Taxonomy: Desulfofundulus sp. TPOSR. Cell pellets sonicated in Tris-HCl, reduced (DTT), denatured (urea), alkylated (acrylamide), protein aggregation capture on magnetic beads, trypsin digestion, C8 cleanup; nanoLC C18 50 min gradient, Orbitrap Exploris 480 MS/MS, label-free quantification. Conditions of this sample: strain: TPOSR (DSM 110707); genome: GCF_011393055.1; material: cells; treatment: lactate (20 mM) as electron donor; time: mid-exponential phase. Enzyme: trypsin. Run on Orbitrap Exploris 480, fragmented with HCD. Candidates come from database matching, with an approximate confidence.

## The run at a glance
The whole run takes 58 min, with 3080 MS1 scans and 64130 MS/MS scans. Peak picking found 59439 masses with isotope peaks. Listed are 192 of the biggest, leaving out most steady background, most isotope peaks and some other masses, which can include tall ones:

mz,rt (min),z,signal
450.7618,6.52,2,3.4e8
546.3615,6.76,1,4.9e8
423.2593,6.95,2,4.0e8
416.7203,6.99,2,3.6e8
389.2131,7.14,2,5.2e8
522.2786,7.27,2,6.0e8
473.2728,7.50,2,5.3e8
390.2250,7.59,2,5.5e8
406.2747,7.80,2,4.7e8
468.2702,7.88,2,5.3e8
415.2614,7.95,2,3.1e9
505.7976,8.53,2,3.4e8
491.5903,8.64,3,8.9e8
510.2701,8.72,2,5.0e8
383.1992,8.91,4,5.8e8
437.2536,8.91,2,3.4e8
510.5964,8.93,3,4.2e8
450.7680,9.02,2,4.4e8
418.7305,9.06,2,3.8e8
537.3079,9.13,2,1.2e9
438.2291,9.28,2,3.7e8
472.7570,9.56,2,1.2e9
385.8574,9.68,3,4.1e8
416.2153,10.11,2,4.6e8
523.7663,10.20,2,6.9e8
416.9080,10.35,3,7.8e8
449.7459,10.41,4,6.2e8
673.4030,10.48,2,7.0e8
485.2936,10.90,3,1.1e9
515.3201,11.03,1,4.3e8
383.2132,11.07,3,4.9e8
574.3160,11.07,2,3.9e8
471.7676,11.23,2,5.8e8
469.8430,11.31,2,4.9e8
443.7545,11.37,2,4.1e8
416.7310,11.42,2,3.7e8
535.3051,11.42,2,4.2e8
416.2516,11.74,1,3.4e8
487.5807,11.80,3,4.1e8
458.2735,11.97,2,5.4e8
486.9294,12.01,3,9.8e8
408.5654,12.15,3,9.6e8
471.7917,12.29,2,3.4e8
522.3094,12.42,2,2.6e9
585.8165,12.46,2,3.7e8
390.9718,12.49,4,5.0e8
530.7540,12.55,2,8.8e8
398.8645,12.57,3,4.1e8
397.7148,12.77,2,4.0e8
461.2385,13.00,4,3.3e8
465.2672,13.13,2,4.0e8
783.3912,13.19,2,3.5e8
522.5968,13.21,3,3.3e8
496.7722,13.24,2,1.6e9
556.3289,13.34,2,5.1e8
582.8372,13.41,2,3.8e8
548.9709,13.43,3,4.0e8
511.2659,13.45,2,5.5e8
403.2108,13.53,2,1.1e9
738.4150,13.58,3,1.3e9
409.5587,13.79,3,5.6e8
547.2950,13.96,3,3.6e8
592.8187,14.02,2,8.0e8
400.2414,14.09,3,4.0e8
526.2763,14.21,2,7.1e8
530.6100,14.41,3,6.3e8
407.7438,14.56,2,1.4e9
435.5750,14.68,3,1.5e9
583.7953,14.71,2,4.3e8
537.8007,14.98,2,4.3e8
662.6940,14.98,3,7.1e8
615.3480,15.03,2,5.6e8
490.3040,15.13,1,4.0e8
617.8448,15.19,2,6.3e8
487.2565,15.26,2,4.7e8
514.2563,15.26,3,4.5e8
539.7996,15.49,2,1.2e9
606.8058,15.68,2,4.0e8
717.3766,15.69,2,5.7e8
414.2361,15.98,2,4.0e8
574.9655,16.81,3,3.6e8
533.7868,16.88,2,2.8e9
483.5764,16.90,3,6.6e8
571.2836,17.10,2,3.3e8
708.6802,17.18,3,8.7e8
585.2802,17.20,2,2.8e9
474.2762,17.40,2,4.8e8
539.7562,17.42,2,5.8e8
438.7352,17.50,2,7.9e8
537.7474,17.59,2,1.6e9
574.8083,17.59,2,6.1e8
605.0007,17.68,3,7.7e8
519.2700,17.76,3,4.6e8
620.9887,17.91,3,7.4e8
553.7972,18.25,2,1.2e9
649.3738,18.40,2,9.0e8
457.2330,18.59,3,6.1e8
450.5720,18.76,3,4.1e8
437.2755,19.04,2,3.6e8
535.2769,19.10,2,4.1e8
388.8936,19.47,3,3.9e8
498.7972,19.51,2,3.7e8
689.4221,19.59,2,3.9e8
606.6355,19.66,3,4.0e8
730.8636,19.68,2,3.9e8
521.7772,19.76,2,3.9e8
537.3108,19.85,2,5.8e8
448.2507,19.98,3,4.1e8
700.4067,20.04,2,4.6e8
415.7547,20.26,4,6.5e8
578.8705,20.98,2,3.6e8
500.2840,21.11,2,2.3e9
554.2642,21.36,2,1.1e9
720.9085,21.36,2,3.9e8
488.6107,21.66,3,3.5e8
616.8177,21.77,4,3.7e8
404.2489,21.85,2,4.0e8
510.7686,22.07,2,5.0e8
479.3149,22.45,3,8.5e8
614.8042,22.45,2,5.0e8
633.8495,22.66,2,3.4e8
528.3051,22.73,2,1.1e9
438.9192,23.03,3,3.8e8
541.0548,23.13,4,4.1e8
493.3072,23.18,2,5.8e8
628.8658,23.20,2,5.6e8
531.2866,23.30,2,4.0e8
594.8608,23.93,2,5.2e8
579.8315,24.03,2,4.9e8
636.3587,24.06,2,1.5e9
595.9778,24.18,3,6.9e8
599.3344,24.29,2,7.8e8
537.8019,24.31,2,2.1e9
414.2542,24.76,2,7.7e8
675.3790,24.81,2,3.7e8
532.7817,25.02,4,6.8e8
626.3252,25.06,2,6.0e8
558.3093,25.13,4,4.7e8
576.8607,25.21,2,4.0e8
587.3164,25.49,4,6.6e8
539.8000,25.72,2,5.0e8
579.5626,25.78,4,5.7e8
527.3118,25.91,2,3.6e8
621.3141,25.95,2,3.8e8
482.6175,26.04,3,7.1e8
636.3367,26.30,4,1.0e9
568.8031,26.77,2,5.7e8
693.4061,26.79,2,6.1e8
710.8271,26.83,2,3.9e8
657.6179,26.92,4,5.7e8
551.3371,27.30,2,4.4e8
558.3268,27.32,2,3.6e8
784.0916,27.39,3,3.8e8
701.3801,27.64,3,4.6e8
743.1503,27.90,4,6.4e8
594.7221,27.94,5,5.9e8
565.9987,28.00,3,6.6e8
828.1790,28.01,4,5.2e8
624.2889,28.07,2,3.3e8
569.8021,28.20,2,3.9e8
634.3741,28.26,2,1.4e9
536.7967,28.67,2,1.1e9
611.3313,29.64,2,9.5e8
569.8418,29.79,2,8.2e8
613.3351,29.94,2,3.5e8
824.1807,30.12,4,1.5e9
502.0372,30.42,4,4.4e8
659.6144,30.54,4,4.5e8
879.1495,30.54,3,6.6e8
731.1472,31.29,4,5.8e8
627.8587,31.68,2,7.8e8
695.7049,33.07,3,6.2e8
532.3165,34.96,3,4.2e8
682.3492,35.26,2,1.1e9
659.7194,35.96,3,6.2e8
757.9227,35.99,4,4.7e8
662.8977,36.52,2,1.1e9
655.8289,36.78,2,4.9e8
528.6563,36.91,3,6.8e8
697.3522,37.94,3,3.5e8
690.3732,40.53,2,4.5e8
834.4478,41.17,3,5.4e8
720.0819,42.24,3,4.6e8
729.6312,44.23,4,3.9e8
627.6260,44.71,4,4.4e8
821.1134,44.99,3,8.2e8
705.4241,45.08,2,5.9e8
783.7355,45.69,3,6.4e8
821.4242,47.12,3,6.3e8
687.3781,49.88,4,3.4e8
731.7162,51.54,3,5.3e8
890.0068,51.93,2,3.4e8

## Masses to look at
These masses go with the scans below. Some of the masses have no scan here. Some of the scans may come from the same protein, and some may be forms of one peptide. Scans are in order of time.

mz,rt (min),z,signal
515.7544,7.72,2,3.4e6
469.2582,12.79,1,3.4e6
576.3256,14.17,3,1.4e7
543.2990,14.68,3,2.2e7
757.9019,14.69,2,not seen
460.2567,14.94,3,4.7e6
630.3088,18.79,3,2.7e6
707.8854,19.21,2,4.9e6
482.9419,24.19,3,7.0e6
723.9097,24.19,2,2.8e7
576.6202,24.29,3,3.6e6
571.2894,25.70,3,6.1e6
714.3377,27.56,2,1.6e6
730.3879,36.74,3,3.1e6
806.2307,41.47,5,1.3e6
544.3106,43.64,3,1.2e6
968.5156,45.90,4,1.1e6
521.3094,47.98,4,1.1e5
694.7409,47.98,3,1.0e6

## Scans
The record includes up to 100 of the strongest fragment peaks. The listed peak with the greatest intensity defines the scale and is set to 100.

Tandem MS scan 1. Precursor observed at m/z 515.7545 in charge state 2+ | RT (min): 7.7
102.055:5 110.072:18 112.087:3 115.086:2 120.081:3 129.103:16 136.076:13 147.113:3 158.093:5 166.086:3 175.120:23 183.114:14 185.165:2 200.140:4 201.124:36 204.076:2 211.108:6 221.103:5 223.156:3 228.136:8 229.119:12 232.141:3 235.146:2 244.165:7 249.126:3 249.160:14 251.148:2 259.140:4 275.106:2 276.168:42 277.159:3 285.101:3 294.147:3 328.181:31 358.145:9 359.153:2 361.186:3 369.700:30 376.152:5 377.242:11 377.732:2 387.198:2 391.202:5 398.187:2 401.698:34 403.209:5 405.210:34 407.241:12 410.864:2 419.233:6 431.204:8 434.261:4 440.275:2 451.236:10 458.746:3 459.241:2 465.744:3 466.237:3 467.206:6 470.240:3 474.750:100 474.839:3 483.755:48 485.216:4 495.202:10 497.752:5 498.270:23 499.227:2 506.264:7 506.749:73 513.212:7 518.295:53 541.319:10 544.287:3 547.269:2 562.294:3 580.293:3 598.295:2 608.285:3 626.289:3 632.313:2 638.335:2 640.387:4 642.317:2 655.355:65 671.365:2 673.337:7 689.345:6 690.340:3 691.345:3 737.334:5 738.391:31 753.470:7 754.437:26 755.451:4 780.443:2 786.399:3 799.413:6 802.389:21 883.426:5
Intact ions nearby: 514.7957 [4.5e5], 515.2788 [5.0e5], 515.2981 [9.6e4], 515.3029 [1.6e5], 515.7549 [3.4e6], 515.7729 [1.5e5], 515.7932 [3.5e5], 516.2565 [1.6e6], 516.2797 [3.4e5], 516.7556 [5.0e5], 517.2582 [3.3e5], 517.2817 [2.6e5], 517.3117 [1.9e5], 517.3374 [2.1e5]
Interpreted peaks: 175.120 = y1 +R, 276.168 = y2 +T, 405.210 = y3 +E, 518.295 = y4 +I, 655.355 = y5 +H, 328.181 = y5^2, 802.389 = y6 +M[+15.9949], 401.698 = y6^2, 451.236 = y7^2 +V, 229.119 = b2 +EV, 376.152 = b3 +M[+15.9949], 513.212 = b4 +H, 158.093 = y1-NH3, 259.140 = y2-NH3, 387.198 = y3-H2O, 738.391 = y6-CH4SO, 369.700 = y6-CH4SO^2, 419.233 = y7-CH4SO^2, 211.108 = b2-H2O, 358.145 = b3-H2O, 495.202 = b4-H2O, 608.285 = b5-H2O, 691.345 = b6-CH4SO, 737.334 = b6-H2O, 102.055 = a1, 201.124 = a2, 485.216 = a4, 483.755 = precursor-CH4SO^2, 506.749 = precursor-H2O^2, 223.156 = int HI-CO, 251.148 = int HI, 285.101 = int M[+15.9949]H, 398.187 = int M[+15.9949]HI, 110.072 = imm. H, 112.087 = imm. R-NH3
Ranked matches:
- EVM[+15.9949]HIETR	99%
Protein: Diaminopimelate epimerase (dapF, A0A1M6BQT5, Desulfofundulus thermosubterraneus)

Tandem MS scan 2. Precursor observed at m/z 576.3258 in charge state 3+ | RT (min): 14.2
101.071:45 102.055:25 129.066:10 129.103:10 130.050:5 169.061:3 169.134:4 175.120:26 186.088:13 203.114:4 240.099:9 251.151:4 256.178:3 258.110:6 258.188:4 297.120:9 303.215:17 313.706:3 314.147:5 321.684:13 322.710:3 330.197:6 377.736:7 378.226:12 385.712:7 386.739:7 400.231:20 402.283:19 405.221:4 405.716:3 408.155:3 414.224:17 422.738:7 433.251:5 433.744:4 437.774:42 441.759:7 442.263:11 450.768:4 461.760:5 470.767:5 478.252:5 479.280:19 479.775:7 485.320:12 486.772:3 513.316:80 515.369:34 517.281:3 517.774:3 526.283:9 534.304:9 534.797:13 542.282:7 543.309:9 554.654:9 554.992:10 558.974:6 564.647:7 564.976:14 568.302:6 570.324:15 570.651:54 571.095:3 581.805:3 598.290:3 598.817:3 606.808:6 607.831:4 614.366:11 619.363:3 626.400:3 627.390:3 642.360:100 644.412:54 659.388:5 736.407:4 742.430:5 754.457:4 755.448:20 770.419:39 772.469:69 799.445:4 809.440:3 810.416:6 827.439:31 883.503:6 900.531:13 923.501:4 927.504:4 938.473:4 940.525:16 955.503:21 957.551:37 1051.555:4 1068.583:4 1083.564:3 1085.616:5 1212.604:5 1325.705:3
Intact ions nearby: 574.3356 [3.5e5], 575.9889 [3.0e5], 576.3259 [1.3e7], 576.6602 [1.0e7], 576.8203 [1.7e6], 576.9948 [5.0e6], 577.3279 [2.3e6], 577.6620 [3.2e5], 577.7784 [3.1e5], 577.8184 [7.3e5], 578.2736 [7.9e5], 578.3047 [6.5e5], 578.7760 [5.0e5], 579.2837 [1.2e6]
Interpreted peaks: 175.120 = y1 +R, 303.215 = y2 +K, 402.283 = y3 +V, 515.369 = y4 +L, 258.188 = y4^2, 644.412 = y5 +E, 322.710 = y5^2, 772.469 = y6 +Q, 386.739 = y6^2, 900.531 = y7 +Q, 450.768 = y7^2, 957.551 = y8 +G, 479.280 = y8^2, 1085.616 = y9 +Q, 543.309 = y9^2, 607.831 = y10^2 +E, 736.407 = y13^2 +SGL, 256.178 = b2 +RV, 400.231 = b4 +SG, 513.316 = b5 +L, 642.360 = b6 +E, 321.684 = b6^2, 770.419 = b7 +Q, 385.712 = b7^2, 827.439 = b8 +G, 414.224 = b8^2, 955.503 = b9 +Q, 478.252 = b9^2, 1083.564 = b10 +Q, 542.282 = b10^2, 1212.604 = b11 +E, 606.808 = b11^2, 626.400 = y5-H2O, 627.390 = y5-NH3, 313.706 = y5-H2O^2, 754.457 = y6-H2O, 755.448 = y6-NH3, 377.736 = y6-H2O^2, 378.226 = y6-NH3^2, 883.503 = y7-NH3, 441.759 = y7-H2O^2, 940.525 = y8-NH3, 470.767 = y8-NH3^2, 1068.583 = y9-NH3, 534.304 = y9-H2O^2, 534.797 = y9-NH3^2, 809.440 = b8-H2O, 810.416 = b8-NH3, 405.221 = b8-H2O^2, 405.716 = b8-NH3^2, 938.473 = b9-NH3, 598.290 = b11-NH3^2, 485.320 = a5, 614.366 = a6, 799.445 = a8, 927.504 = a9, 570.324 = precursor-H2O^3, 570.651 = precursor-NH3^3, 186.088 = int QG, 240.099 = int EQ-H2O, 258.110 = int EQ, 314.147 = int QGQ, 101.071 = imm. Q, 102.055 = imm. E
Ranked matches:
- RVSGLEQGQQELVKR	99%
Protein: Chromosome partition protein Smc (SAMN02745219_02459, A0A1M6IZG0, Desulfofundulus thermosubterraneus)

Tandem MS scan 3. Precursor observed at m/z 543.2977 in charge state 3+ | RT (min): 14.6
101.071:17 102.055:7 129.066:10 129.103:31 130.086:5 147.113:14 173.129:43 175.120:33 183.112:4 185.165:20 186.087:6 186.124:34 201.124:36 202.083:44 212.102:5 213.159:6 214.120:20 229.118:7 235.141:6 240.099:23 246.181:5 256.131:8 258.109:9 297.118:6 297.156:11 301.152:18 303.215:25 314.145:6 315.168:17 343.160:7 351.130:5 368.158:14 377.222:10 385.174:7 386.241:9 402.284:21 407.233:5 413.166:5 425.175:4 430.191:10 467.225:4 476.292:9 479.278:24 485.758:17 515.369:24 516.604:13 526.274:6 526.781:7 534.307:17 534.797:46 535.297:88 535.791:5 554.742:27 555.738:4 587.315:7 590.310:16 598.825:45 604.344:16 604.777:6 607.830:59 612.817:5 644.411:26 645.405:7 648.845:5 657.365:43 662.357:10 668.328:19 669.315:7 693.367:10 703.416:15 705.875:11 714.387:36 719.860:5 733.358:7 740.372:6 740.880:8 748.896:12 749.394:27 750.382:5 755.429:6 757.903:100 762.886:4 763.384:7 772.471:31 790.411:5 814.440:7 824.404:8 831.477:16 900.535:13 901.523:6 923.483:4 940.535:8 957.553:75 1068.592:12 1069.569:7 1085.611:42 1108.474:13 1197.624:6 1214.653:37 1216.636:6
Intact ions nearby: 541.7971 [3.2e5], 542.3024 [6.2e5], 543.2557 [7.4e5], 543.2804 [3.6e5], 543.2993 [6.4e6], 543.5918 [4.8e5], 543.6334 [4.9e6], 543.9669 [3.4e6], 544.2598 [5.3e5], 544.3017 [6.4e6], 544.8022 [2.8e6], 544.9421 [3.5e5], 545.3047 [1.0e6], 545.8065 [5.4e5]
Interpreted peaks: 175.120 = y1 +R, 303.215 = y2 +K, 402.284 = y3 +V, 515.369 = y4 +L, 644.411 = y5 +E, 772.471 = y6 +Q, 900.535 = y7 +Q, 957.553 = y8 +G, 479.278 = y8^2, 1085.611 = y9 +Q, 1214.653 = y10 +E, 607.830 = y10^2, 657.365 = y11^2 +V, 714.387 = y12^2 +N, 757.903 = y13^2 +S, 201.124 = b2 +IS, 315.168 = b3 +N, 1068.592 = y9-NH3, 534.307 = y9-H2O^2, 534.797 = y9-NH3^2, 1197.624 = y10-NH3, 598.825 = y10-H2O^2, 648.845 = y11-NH3^2, 705.875 = y12-NH3^2, 748.896 = y13-H2O^2, 749.394 = y13-NH3^2, 183.112 = b2-H2O, 297.156 = b3-H2O, 173.129 = a2, 814.440 = precursor^2, 185.165 = int LV-CO, 186.087 = int QG, 186.124 = int NV-CO, 202.083 = int SN, 213.159 = int LV, 214.120 = int NV, 229.118 = int VE, 240.099 = int EQ-H2O, 258.109 = int EQ, 301.152 = int SNV, 314.145 = int QGQ, 343.160 = int NVE, 101.071 = imm. Q, 102.055 = imm. E
Ranked matches:
- ISNVEQGQQELVKR	99%
Protein: Chromosome partition protein Smc (SAMN02745219_02459, A0A1M6IZG0, Desulfofundulus thermosubterraneus)

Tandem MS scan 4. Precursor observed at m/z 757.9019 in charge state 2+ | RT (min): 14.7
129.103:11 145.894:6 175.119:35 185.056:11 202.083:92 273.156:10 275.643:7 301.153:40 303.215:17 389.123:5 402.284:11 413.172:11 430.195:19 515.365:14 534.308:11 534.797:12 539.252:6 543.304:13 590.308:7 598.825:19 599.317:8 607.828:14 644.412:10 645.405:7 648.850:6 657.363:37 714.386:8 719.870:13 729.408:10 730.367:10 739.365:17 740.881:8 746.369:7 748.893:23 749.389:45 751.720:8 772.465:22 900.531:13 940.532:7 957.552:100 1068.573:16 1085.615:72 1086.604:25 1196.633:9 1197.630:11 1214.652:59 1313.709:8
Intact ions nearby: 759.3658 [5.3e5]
Relative to scan 3, this peptide measures about 113.08 Da lighter. Shared peaks include scan 3's y6, y7, y8, y9, y10, y10^2, y11^2 and y12^2. Moved by the same mass: scan 3's b3 to 202.083 (b2 here).
Interpreted peaks: 175.119 = y1 +R, 303.215 = y2 +K, 402.284 = y3 +V, 515.365 = y4 +L, 644.412 = y5 +E, 772.465 = y6 +Q, 900.531 = y7 +Q, 957.552 = y8 +G, 1085.615 = y9 +Q, 543.304 = y9^2, 1214.652 = y10 +E, 607.828 = y10^2, 1313.709 = y11 +V, 657.363 = y11^2, 714.386 = y12^2 +N, 202.083 = b2 +SN, 301.153 = b3 +V, 430.195 = b4 +E, 940.532 = y8-NH3, 1068.573 = y9-NH3, 534.308 = y9-H2O^2, 534.797 = y9-NH3^2, 1196.633 = y10-H2O, 1197.630 = y10-NH3, 598.825 = y10-H2O^2, 599.317 = y10-NH3^2, 648.850 = y11-NH3^2, 185.056 = b2-NH3, 413.172 = b4-NH3, 273.156 = a3, 748.893 = precursor-H2O^2, 749.389 = precursor-NH3^2
Ranked matches:
- SNVEQGQQELVKR	99%
Protein: Chromosome partition protein Smc (SAMN02745219_02459, A0A1M6IZG0, Desulfofundulus thermosubterraneus)

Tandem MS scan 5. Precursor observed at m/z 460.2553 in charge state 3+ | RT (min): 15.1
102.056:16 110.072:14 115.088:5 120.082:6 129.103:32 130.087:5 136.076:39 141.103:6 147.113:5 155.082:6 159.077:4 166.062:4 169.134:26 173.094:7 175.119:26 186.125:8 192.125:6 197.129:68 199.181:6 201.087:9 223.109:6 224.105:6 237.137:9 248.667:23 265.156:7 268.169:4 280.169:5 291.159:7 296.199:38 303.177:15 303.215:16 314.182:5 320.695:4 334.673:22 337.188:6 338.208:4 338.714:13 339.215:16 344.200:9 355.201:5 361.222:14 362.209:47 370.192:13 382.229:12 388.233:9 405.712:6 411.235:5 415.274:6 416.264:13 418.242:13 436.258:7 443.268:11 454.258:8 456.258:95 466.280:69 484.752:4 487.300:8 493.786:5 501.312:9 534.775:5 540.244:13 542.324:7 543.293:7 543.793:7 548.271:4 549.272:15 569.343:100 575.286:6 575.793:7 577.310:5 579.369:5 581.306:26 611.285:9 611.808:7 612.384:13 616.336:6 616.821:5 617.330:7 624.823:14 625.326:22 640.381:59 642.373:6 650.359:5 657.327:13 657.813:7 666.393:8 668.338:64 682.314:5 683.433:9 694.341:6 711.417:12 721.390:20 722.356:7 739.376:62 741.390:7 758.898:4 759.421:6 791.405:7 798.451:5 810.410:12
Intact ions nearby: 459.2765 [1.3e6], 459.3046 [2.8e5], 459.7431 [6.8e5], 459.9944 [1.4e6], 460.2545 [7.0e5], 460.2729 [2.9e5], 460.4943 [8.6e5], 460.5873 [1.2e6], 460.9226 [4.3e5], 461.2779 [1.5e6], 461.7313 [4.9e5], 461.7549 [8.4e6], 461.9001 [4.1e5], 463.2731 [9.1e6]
Interpreted peaks: 147.113 = y1 +K, 303.215 = y2 +R, 418.242 = y3 +D, 581.306 = y4 +Y, 291.159 = y4^2, 668.338 = y5 +S, 334.673 = y5^2, 739.376 = y6 +A, 370.192 = y6^2, 810.410 = y7 +A, 405.712 = y7^2, 456.258 = b4, 569.343 = b5 +L, 640.381 = b6 +A, 320.695 = b6^2, 711.417 = b7 +A, 798.451 = b8 +S, 616.821 = b11^2 +YDR, 129.103 = y1-H2O, 130.087 = y1-NH3, 722.356 = y6-NH3, 612.384 = a6, 136.076 = imm. Y
Ranked matches:
- RAIDLAASYDRK	99%
Protein: D-alanine--D-alanine ligase (ddl, A0A1M6G5H6, Desulfofundulus thermosubterraneus)
Probable co-eluting peptide: AGKGPIYM[+15.9949]RTEEAIQR (4+), giving 175.119 = y1, 303.177 = y2, 314.182 = b4, 411.235 = b5, 416.264 = y3, 487.300 = y4

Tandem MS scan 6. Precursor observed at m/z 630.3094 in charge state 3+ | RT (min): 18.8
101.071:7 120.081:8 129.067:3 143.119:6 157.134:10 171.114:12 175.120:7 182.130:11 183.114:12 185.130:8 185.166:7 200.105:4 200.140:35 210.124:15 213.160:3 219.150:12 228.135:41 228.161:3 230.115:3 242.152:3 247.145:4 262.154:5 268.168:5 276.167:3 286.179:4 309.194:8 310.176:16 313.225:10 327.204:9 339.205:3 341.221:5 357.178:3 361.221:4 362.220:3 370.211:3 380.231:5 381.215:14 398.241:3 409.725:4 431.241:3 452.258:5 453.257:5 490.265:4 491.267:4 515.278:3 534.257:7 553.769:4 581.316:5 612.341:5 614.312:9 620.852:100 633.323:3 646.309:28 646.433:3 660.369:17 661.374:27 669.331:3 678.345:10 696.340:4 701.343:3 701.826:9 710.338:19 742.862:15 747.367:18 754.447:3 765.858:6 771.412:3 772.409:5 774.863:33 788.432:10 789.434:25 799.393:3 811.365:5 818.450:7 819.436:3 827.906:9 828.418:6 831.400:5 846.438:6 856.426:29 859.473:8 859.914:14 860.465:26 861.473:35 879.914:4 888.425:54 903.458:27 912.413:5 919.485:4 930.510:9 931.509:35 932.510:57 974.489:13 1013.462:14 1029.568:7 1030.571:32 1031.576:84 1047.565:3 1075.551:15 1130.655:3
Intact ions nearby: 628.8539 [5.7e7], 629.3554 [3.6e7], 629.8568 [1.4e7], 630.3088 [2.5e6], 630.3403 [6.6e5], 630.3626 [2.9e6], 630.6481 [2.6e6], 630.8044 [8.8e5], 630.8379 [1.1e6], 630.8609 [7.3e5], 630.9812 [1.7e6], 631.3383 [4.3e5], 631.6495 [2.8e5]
Interpreted peaks: 175.120 = y1 +R, 553.769 = y9^2, 646.309 = y11^2 +GQ, 710.338 = y12^2 +Q, 774.863 = y13^2 +E, 831.400 = y14^2 +L, 859.914 = y15^2 +G, 888.425 = y16^2 +G, 171.114 = b2 +IG, 228.135 = b3 +G, 341.221 = b4 +L, 614.312 = y11-CH4SO^2, 678.345 = y12-CH4SO^2, 701.826 = y12-NH3^2, 742.862 = y13-CH4SO^2, 765.858 = y13-H2O^2, 856.426 = y16-CH4SO^2, 879.914 = y16-NH3^2, 210.124 = b3-H2O, 143.119 = a2, 200.140 = a3, 313.225 = a4, 242.152 = int LAG, 357.178 = int GGLE, 101.071 = imm. Q
Ranked matches:
- IGGLEQGQEELAGRM[+15.9949]ER	90%
Protein: Chromosome partition protein Smc (SAMN02745219_02459, A0A1M6IZG0, Desulfofundulus thermosubterraneus)

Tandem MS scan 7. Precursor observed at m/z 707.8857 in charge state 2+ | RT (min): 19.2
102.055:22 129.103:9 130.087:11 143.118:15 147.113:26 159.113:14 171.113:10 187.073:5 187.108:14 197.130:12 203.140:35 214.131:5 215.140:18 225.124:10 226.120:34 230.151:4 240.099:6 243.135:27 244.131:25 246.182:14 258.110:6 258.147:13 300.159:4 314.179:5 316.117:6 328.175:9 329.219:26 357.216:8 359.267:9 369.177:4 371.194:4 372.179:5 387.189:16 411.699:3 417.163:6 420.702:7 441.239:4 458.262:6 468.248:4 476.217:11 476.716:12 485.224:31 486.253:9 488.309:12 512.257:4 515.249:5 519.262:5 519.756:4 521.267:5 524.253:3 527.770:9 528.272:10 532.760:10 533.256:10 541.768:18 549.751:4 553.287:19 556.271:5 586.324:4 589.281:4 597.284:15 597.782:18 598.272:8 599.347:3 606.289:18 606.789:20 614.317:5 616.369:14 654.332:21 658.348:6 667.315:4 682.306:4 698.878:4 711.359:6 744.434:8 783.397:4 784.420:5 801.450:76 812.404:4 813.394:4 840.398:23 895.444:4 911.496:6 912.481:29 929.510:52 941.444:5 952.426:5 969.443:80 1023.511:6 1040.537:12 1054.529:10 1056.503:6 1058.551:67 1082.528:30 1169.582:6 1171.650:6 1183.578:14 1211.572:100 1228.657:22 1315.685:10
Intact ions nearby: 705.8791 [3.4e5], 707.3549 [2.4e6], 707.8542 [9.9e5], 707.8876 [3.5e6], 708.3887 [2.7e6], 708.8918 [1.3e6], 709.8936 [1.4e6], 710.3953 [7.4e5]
Interpreted peaks: 147.113 = y1 +K, 246.182 = y2 +V, 359.267 = y3 +L, 488.309 = y4 +E, 616.369 = y5 +Q, 744.434 = y6 +Q, 801.450 = y7 +G, 929.510 = y8 +Q, 1058.551 = y9 +E, 1171.650 = y10 +L, 586.324 = y10^2, 1228.657 = y11 +G, 1315.685 = y12 +S, 658.348 = y12^2, 187.108 = b2 +VS, 244.131 = b3 +G, 357.216 = b4 +L, 486.253 = b5 +E, 614.317 = b6 +Q, 1056.503 = b10, 1169.582 = b11 +L, 129.103 = y1-H2O, 130.087 = y1-NH3, 599.347 = y5-NH3, 784.420 = y7-NH3, 911.496 = y8-H2O, 912.481 = y8-NH3, 1040.537 = y9-H2O, 521.267 = y9-NH3^2, 226.120 = b3-H2O, 468.248 = b5-H2O, 597.284 = b6-NH3, 159.113 = a2, 329.219 = a4, 458.262 = a5, 698.878 = precursor-H2O^2, 258.147 = int SGL, 300.159 = int GLE, 371.194 = int LEQ, 387.189 = int SGLE, 102.055 = imm. E
Ranked matches:
- VSGLEQGQQELVK	99%
Protein: Chromosome partition protein Smc (SAMN02745219_02459, A0A1M6IZG0, Desulfofundulus thermosubterraneus)

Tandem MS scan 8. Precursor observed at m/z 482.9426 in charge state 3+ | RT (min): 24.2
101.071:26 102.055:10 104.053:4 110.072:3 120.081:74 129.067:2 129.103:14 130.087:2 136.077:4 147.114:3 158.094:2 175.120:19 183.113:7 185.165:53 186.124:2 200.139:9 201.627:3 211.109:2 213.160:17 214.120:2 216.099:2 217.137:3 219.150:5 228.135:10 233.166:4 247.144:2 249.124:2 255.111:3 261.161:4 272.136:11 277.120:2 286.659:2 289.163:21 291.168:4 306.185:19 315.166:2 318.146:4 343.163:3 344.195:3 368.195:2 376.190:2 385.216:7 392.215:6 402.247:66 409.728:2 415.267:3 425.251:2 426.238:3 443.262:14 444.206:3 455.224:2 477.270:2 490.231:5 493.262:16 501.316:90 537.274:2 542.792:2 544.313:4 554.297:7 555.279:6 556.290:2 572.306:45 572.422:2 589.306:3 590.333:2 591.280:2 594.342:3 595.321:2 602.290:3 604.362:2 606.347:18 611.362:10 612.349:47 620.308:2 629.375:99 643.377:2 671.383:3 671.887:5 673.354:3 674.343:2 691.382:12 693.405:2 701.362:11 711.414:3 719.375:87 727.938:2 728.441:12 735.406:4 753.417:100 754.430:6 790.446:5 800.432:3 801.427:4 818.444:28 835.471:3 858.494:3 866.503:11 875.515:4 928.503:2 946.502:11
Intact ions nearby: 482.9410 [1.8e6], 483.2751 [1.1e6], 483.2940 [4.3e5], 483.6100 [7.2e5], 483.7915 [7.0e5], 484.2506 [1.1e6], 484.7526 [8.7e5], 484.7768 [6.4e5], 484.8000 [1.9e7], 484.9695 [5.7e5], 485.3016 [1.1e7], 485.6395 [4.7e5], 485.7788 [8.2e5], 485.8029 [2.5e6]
Interpreted peaks: 175.120 = y1 +R, 289.163 = y2 +N, 402.247 = y3 +L, 201.627 = y3^2, 501.316 = y4 +V, 629.375 = y5 +Q, 728.441 = y6 +V, 875.515 = y7 +F, 344.195 = b3 +KTN, 443.262 = b4 +V, 572.306 = b5 +E, 286.659 = b5^2, 719.375 = b6 +F, 818.444 = b7 +V, 409.728 = b7^2, 946.502 = b8 +Q, 158.094 = y1-NH3, 272.136 = y2-NH3, 385.216 = y3-NH3, 612.349 = y5-NH3, 711.414 = y6-NH3, 858.494 = y7-NH3, 425.251 = b4-H2O, 426.238 = b4-NH3, 554.297 = b5-H2O, 555.279 = b5-NH3, 701.362 = b6-H2O, 800.432 = b7-H2O, 415.267 = a4, 544.313 = a5, 691.382 = a6, 790.446 = a7, 477.270 = precursor-NH3^3, 185.165 = int VL-CO, 186.124 = int NV-CO, 200.139 = int VQ-CO, 213.160 = int VL, 214.120 = int NV, 216.099 = int TN, 219.150 = int FV-CO, 228.135 = int VQ, 247.144 = int FV, 249.124 = int EF-CO, 277.120 = int EF, 315.166 = int TNV, 343.163 = int NVE, 376.190 = int VEF, 490.231 = int NVEF, 101.071 = imm. Q, 102.055 = imm. E, 120.081 = imm. F
Ranked matches:
- KTNVEFVQVLNR	99%
Protein: Diaminopimelate epimerase (dapF, A0A1M6BQT5, Desulfofundulus thermosubterraneus)

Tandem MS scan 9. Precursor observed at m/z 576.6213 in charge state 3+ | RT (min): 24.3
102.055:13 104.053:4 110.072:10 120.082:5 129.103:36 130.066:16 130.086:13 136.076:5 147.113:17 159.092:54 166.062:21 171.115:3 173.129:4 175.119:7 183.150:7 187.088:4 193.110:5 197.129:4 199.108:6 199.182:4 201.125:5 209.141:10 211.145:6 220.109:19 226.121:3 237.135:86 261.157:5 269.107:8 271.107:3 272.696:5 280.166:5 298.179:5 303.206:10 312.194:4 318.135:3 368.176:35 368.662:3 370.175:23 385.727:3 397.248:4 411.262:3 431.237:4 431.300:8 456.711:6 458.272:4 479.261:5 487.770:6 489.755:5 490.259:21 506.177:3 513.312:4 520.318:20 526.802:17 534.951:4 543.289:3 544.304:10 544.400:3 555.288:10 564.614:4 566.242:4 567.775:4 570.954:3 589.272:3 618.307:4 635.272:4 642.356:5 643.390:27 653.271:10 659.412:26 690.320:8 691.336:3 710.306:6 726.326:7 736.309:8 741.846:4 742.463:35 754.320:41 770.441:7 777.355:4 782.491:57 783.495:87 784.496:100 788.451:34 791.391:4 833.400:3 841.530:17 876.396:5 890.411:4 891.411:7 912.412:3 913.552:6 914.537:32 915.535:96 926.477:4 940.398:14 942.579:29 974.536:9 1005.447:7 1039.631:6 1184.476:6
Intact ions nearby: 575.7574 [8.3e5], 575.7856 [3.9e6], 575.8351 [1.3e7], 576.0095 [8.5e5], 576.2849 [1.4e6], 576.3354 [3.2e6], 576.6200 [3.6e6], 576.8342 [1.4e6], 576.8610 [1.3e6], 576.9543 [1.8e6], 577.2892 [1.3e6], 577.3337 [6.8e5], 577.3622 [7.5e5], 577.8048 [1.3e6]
Interpreted peaks: 147.113 = y1 +K, 303.206 = y3 +GV, 431.300 = y4 +K, 272.696 = y5^2 +L, 659.412 = y6 +D, 788.451 = y7 +E, 974.536 = y8 +W, 487.770 = y8^2, 566.242 = b4, 653.271 = b5 +S, 754.320 = b6 +T, 940.398 = b7 +W, 1184.476 = b9 +ED, 741.846 = b12^2 +LKG, 129.103 = y1-H2O, 130.086 = y1-NH3, 770.441 = y7-H2O, 385.727 = y7-H2O^2, 479.261 = y8-NH3^2, 589.272 = b5-CH4SO, 635.272 = b5-H2O, 318.135 = b5-H2O^2, 690.320 = b6-CH4SO, 736.309 = b6-H2O, 368.662 = b6-H2O^2, 1005.447 = b8-CH4SO, 726.326 = a6, 912.412 = a7, 555.288 = precursor-CH4SO^3, 570.954 = precursor-NH3^3, 102.055 = imm. E, 104.053 = imm. M, 120.082 = imm. F, 159.092 = imm. W
Ranked matches:
- M[+15.9949]DRFSTWEDLKGVK	99%
Protein: Creatinine amidohydrolase (SAMN02745219_03014, A0A1M6KZN3, Desulfofundulus thermosubterraneus)
Probable co-eluting peptide: LPTVVVIQQR (2+), giving 175.119 = y1, 211.145 = b2, 312.194 = b3, 411.262 = b4, 431.237 = y3, 643.390 = y5, 742.463 = y6, 841.530 = y7, 942.579 = y8, 1039.631 = y9

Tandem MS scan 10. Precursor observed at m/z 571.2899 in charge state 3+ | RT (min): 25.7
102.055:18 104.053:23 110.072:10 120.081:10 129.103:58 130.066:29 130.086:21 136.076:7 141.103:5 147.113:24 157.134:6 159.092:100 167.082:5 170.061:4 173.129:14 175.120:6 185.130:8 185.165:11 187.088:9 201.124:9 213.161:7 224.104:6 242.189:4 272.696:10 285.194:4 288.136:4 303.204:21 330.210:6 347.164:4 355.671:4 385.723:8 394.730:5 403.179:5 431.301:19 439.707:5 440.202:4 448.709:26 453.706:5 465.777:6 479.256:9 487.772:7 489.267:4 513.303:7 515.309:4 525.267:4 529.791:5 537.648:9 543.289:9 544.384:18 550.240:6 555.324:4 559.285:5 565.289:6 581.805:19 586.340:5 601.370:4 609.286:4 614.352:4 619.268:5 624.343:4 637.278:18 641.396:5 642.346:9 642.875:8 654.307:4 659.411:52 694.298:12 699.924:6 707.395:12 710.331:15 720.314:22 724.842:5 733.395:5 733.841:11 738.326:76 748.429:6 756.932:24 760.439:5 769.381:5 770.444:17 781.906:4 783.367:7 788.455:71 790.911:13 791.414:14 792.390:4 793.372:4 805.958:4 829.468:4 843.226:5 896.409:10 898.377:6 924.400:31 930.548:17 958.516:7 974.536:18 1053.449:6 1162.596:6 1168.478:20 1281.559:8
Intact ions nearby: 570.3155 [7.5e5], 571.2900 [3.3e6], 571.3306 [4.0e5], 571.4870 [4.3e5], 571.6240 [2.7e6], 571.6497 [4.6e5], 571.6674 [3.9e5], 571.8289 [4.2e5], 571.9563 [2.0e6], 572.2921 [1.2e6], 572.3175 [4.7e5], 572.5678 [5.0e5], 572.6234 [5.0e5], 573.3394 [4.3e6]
Relative to scan 9, this peptide measures about 15.99 Da lighter. The peaks in common include that scan's y1, y3, y4, y5^2, y6, y7, y8 and y8^2. Moved by the same mass: that scan's b4 to 550.240, b5 to 637.278, b6 to 738.326, b7 to 924.400, b9 to 1168.478.
Interpreted peaks: 147.113 = y1 +K, 303.204 = y3 +GV, 431.301 = y4 +K, 544.384 = y5 +L, 272.696 = y5^2, 659.411 = y6 +D, 330.210 = y6^2, 788.455 = y7 +E, 394.730 = y7^2, 974.536 = y8 +W, 487.772 = y8^2, 581.805 = y10^2 +ST, 733.395 = y12^2 +RF, 489.267 = y12^3, 790.911 = y13^2 +D, 403.179 = b3 +MDR, 550.240 = b4 +F, 637.278 = b5 +S, 738.326 = b6 +T, 924.400 = b7 +W, 1053.449 = b8 +E, 1168.478 = b9 +D, 1281.559 = b10 +L, 733.841 = b12^2 +KG, 783.367 = b13^2 +V, 129.103 = y1-H2O, 130.086 = y1-NH3, 285.194 = y3-H2O, 641.396 = y6-H2O, 770.444 = y7-H2O, 385.723 = y7-H2O^2, 479.256 = y8-NH3^2, 781.906 = y13-H2O^2, 619.268 = b5-H2O, 720.314 = b6-H2O, 453.706 = b7-H2O^2, 724.842 = b12-H2O^2, 609.286 = a5, 710.331 = a6, 896.409 = a7, 565.289 = precursor-H2O^3, 242.189 = int LK, 288.136 = int TW, 102.055 = imm. E, 104.053 = imm. M, 120.081 = imm. F, 159.092 = imm. W, 791.414 = y13^2 iso1
Ranked matches:
- MDRFSTWEDLKGVK	99%
Protein: Creatinine amidohydrolase (SAMN02745219_03014, A0A1M6KZN3, Desulfofundulus thermosubterraneus)

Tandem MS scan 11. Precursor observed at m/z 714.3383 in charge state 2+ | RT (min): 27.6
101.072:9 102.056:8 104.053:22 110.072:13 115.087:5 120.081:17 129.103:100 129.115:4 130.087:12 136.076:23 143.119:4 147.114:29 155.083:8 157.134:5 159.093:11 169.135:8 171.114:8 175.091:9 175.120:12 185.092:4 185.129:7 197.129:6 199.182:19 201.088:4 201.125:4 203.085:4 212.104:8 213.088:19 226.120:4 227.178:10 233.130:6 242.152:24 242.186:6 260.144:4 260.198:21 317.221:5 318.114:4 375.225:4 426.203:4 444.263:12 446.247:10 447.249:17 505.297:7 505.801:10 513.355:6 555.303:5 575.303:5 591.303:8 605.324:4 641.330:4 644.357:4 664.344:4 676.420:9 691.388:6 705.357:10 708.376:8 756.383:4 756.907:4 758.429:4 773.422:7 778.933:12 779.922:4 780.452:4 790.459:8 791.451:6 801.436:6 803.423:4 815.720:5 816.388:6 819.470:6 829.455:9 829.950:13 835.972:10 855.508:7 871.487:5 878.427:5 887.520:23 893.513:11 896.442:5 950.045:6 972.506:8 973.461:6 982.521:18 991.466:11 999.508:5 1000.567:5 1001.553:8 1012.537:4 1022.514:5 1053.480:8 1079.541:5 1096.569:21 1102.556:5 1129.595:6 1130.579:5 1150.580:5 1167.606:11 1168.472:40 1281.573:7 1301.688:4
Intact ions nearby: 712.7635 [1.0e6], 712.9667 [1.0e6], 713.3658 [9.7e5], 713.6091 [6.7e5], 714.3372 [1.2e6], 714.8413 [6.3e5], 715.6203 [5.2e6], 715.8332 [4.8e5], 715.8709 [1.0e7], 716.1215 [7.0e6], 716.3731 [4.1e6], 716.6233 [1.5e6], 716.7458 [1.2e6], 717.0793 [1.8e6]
Against scan 10, the neutral mass is about 284.19 Da lighter. Shared peaks include that scan's b9, b10 and y1. Moved by the same mass, divided by the ion's charge: that scan's y5 to 260.198 (y2 here), y6 to 375.225 (y3 here), y12^2 to 591.303 (y9^2 here).
Interpreted peaks: 147.114 = y1 +K, 260.198 = y2 +L, 375.225 = y3 +D, 878.427 = y7, 591.303 = y9^2 +RF, 1168.472 = b9, 1281.573 = b10 +L, 129.103 = y1-H2O, 130.087 = y1-NH3, 242.186 = y2-H2O, 102.056 = imm. E, 104.053 = imm. M, 120.081 = imm. F, 129.115 = imm. R, 159.093 = imm. W
Ranked matches:
- MDRFSTWEDLK	98%
Protein: Creatinine amidohydrolase (SAMN02745219_03014, A0A1M6KZN3, Desulfofundulus thermosubterraneus)

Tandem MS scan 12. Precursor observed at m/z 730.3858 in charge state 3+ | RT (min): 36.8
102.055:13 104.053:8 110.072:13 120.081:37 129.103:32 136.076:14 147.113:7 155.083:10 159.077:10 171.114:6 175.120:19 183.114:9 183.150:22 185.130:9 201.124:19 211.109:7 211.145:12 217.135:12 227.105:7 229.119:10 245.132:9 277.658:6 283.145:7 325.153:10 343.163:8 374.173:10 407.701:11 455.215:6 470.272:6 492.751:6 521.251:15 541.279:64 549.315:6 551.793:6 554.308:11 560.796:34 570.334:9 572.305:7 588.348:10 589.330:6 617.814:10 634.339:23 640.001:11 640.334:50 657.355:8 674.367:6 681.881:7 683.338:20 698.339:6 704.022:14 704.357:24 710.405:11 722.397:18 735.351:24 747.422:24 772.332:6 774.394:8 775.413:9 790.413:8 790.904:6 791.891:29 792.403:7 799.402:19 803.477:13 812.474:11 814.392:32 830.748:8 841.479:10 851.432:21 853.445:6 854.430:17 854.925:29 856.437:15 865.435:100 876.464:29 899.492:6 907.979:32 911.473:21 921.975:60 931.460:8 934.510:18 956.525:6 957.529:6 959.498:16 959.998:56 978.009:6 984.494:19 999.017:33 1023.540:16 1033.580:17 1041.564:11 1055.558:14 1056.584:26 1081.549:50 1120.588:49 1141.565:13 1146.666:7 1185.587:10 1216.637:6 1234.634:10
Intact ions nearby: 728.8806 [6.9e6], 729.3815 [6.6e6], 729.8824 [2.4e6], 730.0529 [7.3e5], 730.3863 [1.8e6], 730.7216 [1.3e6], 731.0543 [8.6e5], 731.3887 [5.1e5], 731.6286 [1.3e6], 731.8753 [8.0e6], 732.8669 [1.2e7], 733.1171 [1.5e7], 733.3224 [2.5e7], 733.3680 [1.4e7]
Interpreted peaks: 175.120 = y1 +R, 588.348 = y5, 803.477 = y7 +SK, 934.510 = y8 +M, 1033.580 = y9 +V, 1146.666 = y10 +I, 854.430 = y15^2, 959.498 = y17^2 +PL, 640.001 = y17^3, 159.077 = b2 +TG, 570.334 = y5-H2O, 792.403 = b15-H2O^2, 999.017 = b19-H2O^2, 102.055 = imm. E, 104.053 = imm. M, 854.925 = y15^2 iso1
Ranked matches:
- TGIPLEDGEMIVMSKSLNVR	90%
Protein: Thymidylate synthase (SAMN02745219_02458, A0A1M6IZ61, Desulfofundulus thermosubterraneus)

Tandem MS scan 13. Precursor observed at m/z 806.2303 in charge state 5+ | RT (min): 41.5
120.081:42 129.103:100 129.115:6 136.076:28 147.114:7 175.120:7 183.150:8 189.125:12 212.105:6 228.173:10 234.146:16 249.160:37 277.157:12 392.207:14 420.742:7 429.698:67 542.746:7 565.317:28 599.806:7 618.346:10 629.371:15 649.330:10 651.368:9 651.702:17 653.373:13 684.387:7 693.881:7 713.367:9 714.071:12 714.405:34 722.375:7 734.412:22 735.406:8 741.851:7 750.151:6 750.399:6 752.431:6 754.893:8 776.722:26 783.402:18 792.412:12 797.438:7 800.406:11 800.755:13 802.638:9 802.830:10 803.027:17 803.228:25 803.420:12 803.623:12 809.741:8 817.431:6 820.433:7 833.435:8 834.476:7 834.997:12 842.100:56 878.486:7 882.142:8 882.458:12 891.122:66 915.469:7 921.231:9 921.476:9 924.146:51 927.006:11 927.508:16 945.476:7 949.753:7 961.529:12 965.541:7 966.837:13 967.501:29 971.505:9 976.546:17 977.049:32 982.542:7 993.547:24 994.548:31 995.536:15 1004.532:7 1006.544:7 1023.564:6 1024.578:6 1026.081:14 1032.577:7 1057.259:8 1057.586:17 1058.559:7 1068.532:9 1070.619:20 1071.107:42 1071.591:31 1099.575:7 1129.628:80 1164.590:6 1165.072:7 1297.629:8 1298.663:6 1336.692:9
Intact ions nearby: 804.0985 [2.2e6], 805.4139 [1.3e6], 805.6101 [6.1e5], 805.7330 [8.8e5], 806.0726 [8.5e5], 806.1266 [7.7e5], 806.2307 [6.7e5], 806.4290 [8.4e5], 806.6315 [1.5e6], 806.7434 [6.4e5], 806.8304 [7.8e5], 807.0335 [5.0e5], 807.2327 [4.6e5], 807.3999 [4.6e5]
Interpreted peaks: 147.114 = y1 +K, 234.146 = y2 +S, 734.412 = y8, 961.529 = y10 +NL, 1032.577 = y11 +A, 1129.628 = y12 +P, 565.317 = y12^2, 629.371 = y13^2 +K, 752.431 = y15^2 +FV, 1057.259 = y30^3, 429.698 = b6^2, 542.746 = b8^2 +PE, 741.851 = b12^2, 722.375 = b18^3, 1164.590 = b19^2 +Y, 776.722 = b19^3, 842.100 = b21^3 +PV, 891.122 = b22^3 +F, 924.146 = b23^3 +V, 966.837 = b24^3 +K, 129.103 = y1-H2O, 129.115 = a1, 802.638 = precursor-H2O^5, 802.830 = precursor-NH3^5, 120.081 = imm. F, 136.076 = imm. Y, 803.027 = precursor-NH3^5 iso1, 803.228 = precursor-NH3^5 iso2, 1057.586 = y30^3 iso1
Ranked matches:
- RDWERDPEAVLDRVEQLGYPVFVKPANLGSSVGISK	90%
Protein: D-alanine--D-alanine ligase (ddl, A0A1M6G5H6, Desulfofundulus thermosubterraneus)

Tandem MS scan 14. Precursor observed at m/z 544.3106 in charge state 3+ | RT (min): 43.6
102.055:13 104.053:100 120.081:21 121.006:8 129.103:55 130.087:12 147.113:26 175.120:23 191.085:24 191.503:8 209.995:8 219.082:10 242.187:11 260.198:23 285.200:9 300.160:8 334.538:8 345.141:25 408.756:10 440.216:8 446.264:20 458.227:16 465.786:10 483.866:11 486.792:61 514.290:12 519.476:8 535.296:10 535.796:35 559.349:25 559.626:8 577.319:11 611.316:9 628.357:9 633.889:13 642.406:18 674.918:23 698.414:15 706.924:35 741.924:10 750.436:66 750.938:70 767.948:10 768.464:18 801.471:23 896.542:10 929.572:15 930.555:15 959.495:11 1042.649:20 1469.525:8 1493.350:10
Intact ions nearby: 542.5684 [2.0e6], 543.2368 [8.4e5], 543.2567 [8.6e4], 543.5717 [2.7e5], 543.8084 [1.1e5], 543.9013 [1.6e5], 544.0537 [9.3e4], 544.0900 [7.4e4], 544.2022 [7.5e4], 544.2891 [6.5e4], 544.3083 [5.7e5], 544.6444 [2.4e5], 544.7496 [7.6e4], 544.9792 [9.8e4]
Interpreted peaks: 147.113 = y1 +K, 260.198 = y2 +L, 446.264 = y4 +GE, 559.349 = y5 +L, 801.471 = y7 +EI, 929.572 = y8 +K, 1042.649 = y9 +L, 642.406 = y11^2 +QL, 706.924 = y12^2 +E, 750.436 = y13^2 +S, 219.082 = b2 +MS, 959.495 = b8, 129.103 = y1-H2O, 130.087 = y1-NH3, 242.187 = y2-H2O, 633.889 = y11-NH3^2, 698.414 = y12-NH3^2, 741.924 = y13-NH3^2, 191.085 = a2, 345.141 = int SEQ, 458.227 = int SEQL, 102.055 = imm. E, 104.053 = imm. M, 750.938 = y13^2 iso1
Ranked matches:
- MSEQLLKEILGELK	99%
Protein: Chromosome partition protein Smc (SAMN02745219_02459, A0A1M6IZG0, Desulfofundulus thermosubterraneus)

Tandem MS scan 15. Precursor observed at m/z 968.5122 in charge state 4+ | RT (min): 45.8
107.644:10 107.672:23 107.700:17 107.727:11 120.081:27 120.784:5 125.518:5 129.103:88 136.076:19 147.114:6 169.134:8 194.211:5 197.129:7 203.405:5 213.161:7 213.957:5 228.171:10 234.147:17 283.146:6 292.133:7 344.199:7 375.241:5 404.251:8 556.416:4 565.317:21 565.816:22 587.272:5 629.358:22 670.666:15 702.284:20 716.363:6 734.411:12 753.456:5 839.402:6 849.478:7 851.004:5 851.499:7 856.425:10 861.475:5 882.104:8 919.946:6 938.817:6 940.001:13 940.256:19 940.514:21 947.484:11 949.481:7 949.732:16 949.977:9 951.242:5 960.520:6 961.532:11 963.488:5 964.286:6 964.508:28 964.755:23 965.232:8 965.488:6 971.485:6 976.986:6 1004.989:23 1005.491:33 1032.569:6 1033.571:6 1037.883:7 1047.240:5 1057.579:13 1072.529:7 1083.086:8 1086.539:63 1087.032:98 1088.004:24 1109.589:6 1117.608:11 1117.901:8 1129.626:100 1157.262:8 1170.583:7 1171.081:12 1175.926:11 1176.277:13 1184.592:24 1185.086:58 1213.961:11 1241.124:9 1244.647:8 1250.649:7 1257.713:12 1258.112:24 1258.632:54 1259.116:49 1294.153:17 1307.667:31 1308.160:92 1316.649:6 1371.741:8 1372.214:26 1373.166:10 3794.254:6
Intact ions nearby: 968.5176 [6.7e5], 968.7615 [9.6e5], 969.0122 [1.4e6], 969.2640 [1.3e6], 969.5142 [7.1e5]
Against scan 13, this peptide measures about 156.10 Da lighter. Shared peaks include scan 13's y1, y2, y8, y10, y11, y12, y12^2 and y13^2. Shifted by that mass, divided by the ion's charge: that scan's b19^2 to 1086.539 (b18^2 here).
Interpreted peaks: 147.114 = y1 +K, 234.147 = y2 +S, 404.251 = y4 +GI, 734.411 = y8, 961.532 = y10 +NL, 1032.569 = y11 +A, 1129.626 = y12 +P, 565.317 = y12^2, 1257.713 = y13 +K, 629.358 = y13^2, 960.520 = y19^2, 702.284 = b5, 919.946 = b15^2, 1004.989 = b17^2 +LG, 1086.539 = b18^2 +Y, 1184.592 = b20^2 +PV, 1258.112 = b21^2 +F, 1307.667 = b22^2 +V, 129.103 = y1-H2O, 344.199 = int PVF, 375.241 = int FVK, 120.081 = imm. F, 136.076 = imm. Y, 565.816 = y12^2 iso1, 1005.491 = b17^2 iso1, 1033.571 = y11 iso1, 1087.032 = b18^2 iso1, 1185.086 = b20^2 iso1, 1308.160 = b22^2 iso1
Ranked matches:
- DWERDPEAVLDRVEQLGYPVFVKPANLGSSVGISK	90%
Protein: D-alanine--D-alanine ligase (ddl, A0A1M6G5H6, Desulfofundulus thermosubterraneus)

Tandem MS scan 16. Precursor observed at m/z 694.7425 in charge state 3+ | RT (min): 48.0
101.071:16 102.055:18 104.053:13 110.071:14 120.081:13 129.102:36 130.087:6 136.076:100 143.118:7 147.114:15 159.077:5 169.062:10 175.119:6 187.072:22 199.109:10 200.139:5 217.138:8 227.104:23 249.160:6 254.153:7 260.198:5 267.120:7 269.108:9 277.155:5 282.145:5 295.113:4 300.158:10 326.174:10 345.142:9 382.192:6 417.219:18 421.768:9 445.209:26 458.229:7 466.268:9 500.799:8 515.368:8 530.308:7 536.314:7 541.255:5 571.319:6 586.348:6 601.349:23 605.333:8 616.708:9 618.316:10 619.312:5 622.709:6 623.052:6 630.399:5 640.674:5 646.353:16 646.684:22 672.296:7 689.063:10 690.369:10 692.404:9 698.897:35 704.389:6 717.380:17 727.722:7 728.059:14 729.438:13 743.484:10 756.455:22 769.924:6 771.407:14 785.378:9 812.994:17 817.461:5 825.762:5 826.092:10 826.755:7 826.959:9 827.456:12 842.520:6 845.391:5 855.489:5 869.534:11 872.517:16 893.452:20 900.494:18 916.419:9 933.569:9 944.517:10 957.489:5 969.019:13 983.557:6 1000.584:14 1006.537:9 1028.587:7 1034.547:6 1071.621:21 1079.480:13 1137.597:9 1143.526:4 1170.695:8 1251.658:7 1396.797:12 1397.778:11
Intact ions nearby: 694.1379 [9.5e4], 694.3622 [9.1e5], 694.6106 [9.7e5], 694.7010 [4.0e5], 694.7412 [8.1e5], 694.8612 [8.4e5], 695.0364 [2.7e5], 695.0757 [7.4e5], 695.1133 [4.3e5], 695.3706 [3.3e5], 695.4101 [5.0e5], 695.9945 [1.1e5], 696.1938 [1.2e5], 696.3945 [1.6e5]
Interpreted peaks: 175.119 = y1 +R, 417.219 = y3 +NQ, 530.308 = y4 +L, 601.349 = y5 +A, 729.438 = y6 +K, 842.520 = y7 +L, 421.768 = y7^2, 1028.587 = y9 +GE, 692.404 = y12^2 +EIL, 756.455 = y13^2 +K, 812.994 = y14^2 +L, 869.534 = y15^2 +L, 933.569 = y16^2 +Q, 622.709 = y16^3, 345.142 = b3 +SEQ, 458.229 = b4 +L, 571.319 = b5 +L, 689.063 = precursor-NH3^3, 101.071 = imm. Q, 102.055 = imm. E
Ranked matches:
- SEQLLKEILGELKALNQR	90%
Protein: Chromosome partition protein Smc (SAMN02745219_02459, A0A1M6IZG0, Desulfofundulus thermosubterraneus)
Probable co-eluting peptide: EGLYMIMHFNAAPEVAQELDRVLK (4+), giving 147.114 = y1, 187.072 = b2, 260.198 = y2, 300.158 = b3, 515.368 = y4, 630.399 = y5, 743.484 = y6, 1000.584 = y8, 1071.621 = y9, 1170.695 = y10

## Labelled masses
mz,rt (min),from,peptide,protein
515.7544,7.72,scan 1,EVM[+15.9949]HIETR,dapF
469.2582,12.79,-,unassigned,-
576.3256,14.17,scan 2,RVSGLEQGQQELVKR,Chromosome partition protein Smc (A0A1M6IZG0)
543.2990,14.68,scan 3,ISNVEQGQQELVKR,Chromosome partition protein Smc (A0A1M6IZG0)
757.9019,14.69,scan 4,SNVEQGQQELVKR,Chromosome partition protein Smc (A0A1M6IZG0)
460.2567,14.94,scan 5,RAIDLAASYDRK,ddl
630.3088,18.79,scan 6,IGGLEQGQEELAGRM[+15.9949]ER,Chromosome partition protein Smc (A0A1M6IZG0)
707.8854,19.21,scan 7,VSGLEQGQQELVK,Chromosome partition protein Smc (A0A1M6IZG0)
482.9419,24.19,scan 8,KTNVEFVQVLNR,dapF
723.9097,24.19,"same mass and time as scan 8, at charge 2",KTNVEFVQVLNR,dapF
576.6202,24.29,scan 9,M[+15.9949]DRFSTWEDLKGVK,Creatinine amidohydrolase (A0A1M6KZN3)
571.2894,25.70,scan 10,MDRFSTWEDLKGVK,Creatinine amidohydrolase (A0A1M6KZN3)
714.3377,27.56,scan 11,MDRFSTWEDLK,Creatinine amidohydrolase (A0A1M6KZN3)
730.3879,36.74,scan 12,TGIPLEDGEMIVMSKSLNVR,Thymidylate synthase (A0A1M6IZ61)
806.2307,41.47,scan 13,RDWERDPEAVLDRVEQLGYPVFVKPANLGSSVGISK,ddl
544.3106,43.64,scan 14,MSEQLLKEILGELK,Chromosome partition protein Smc (A0A1M6IZG0)
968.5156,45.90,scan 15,DWERDPEAVLDRVEQLGYPVFVKPANLGSSVGISK,ddl
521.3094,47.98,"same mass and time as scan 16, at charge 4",SEQLLKEILGELKALNQR,Chromosome partition protein Smc (A0A1M6IZG0)
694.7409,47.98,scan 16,SEQLLKEILGELKALNQR,Chromosome partition protein Smc (A0A1M6IZG0)

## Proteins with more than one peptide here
- Scans 1 and 8: 2 peptides of Diaminopimelate epimerase (dapF, A0A1M6BQT5, Desulfofundulus thermosubterraneus). These scans cover residues 94-101 and 194-205 of its 280 residues.
- Scans 2, 3, 4, 6, 7, 14 and 16: 7 peptides of Chromosome partition protein Smc (SAMN02745219_02459, A0A1M6IZG0, Desulfofundulus thermosubterraneus). These scans cover residues 1-19, 34-50 and 104-131 of its 255 residues.
- Scans 5, 13 and 15: 3 peptides of D-alanine--D-alanine ligase (ddl, A0A1M6G5H6, Desulfofundulus thermosubterraneus). These scans cover residues 163-198 and 207-218 of its 372 residues.
- Scans 9, 10 and 11: 2 peptides of Creatinine amidohydrolase (SAMN02745219_03014, A0A1M6KZN3, Desulfofundulus thermosubterraneus). These scans cover residues 1-14 of its 233 residues.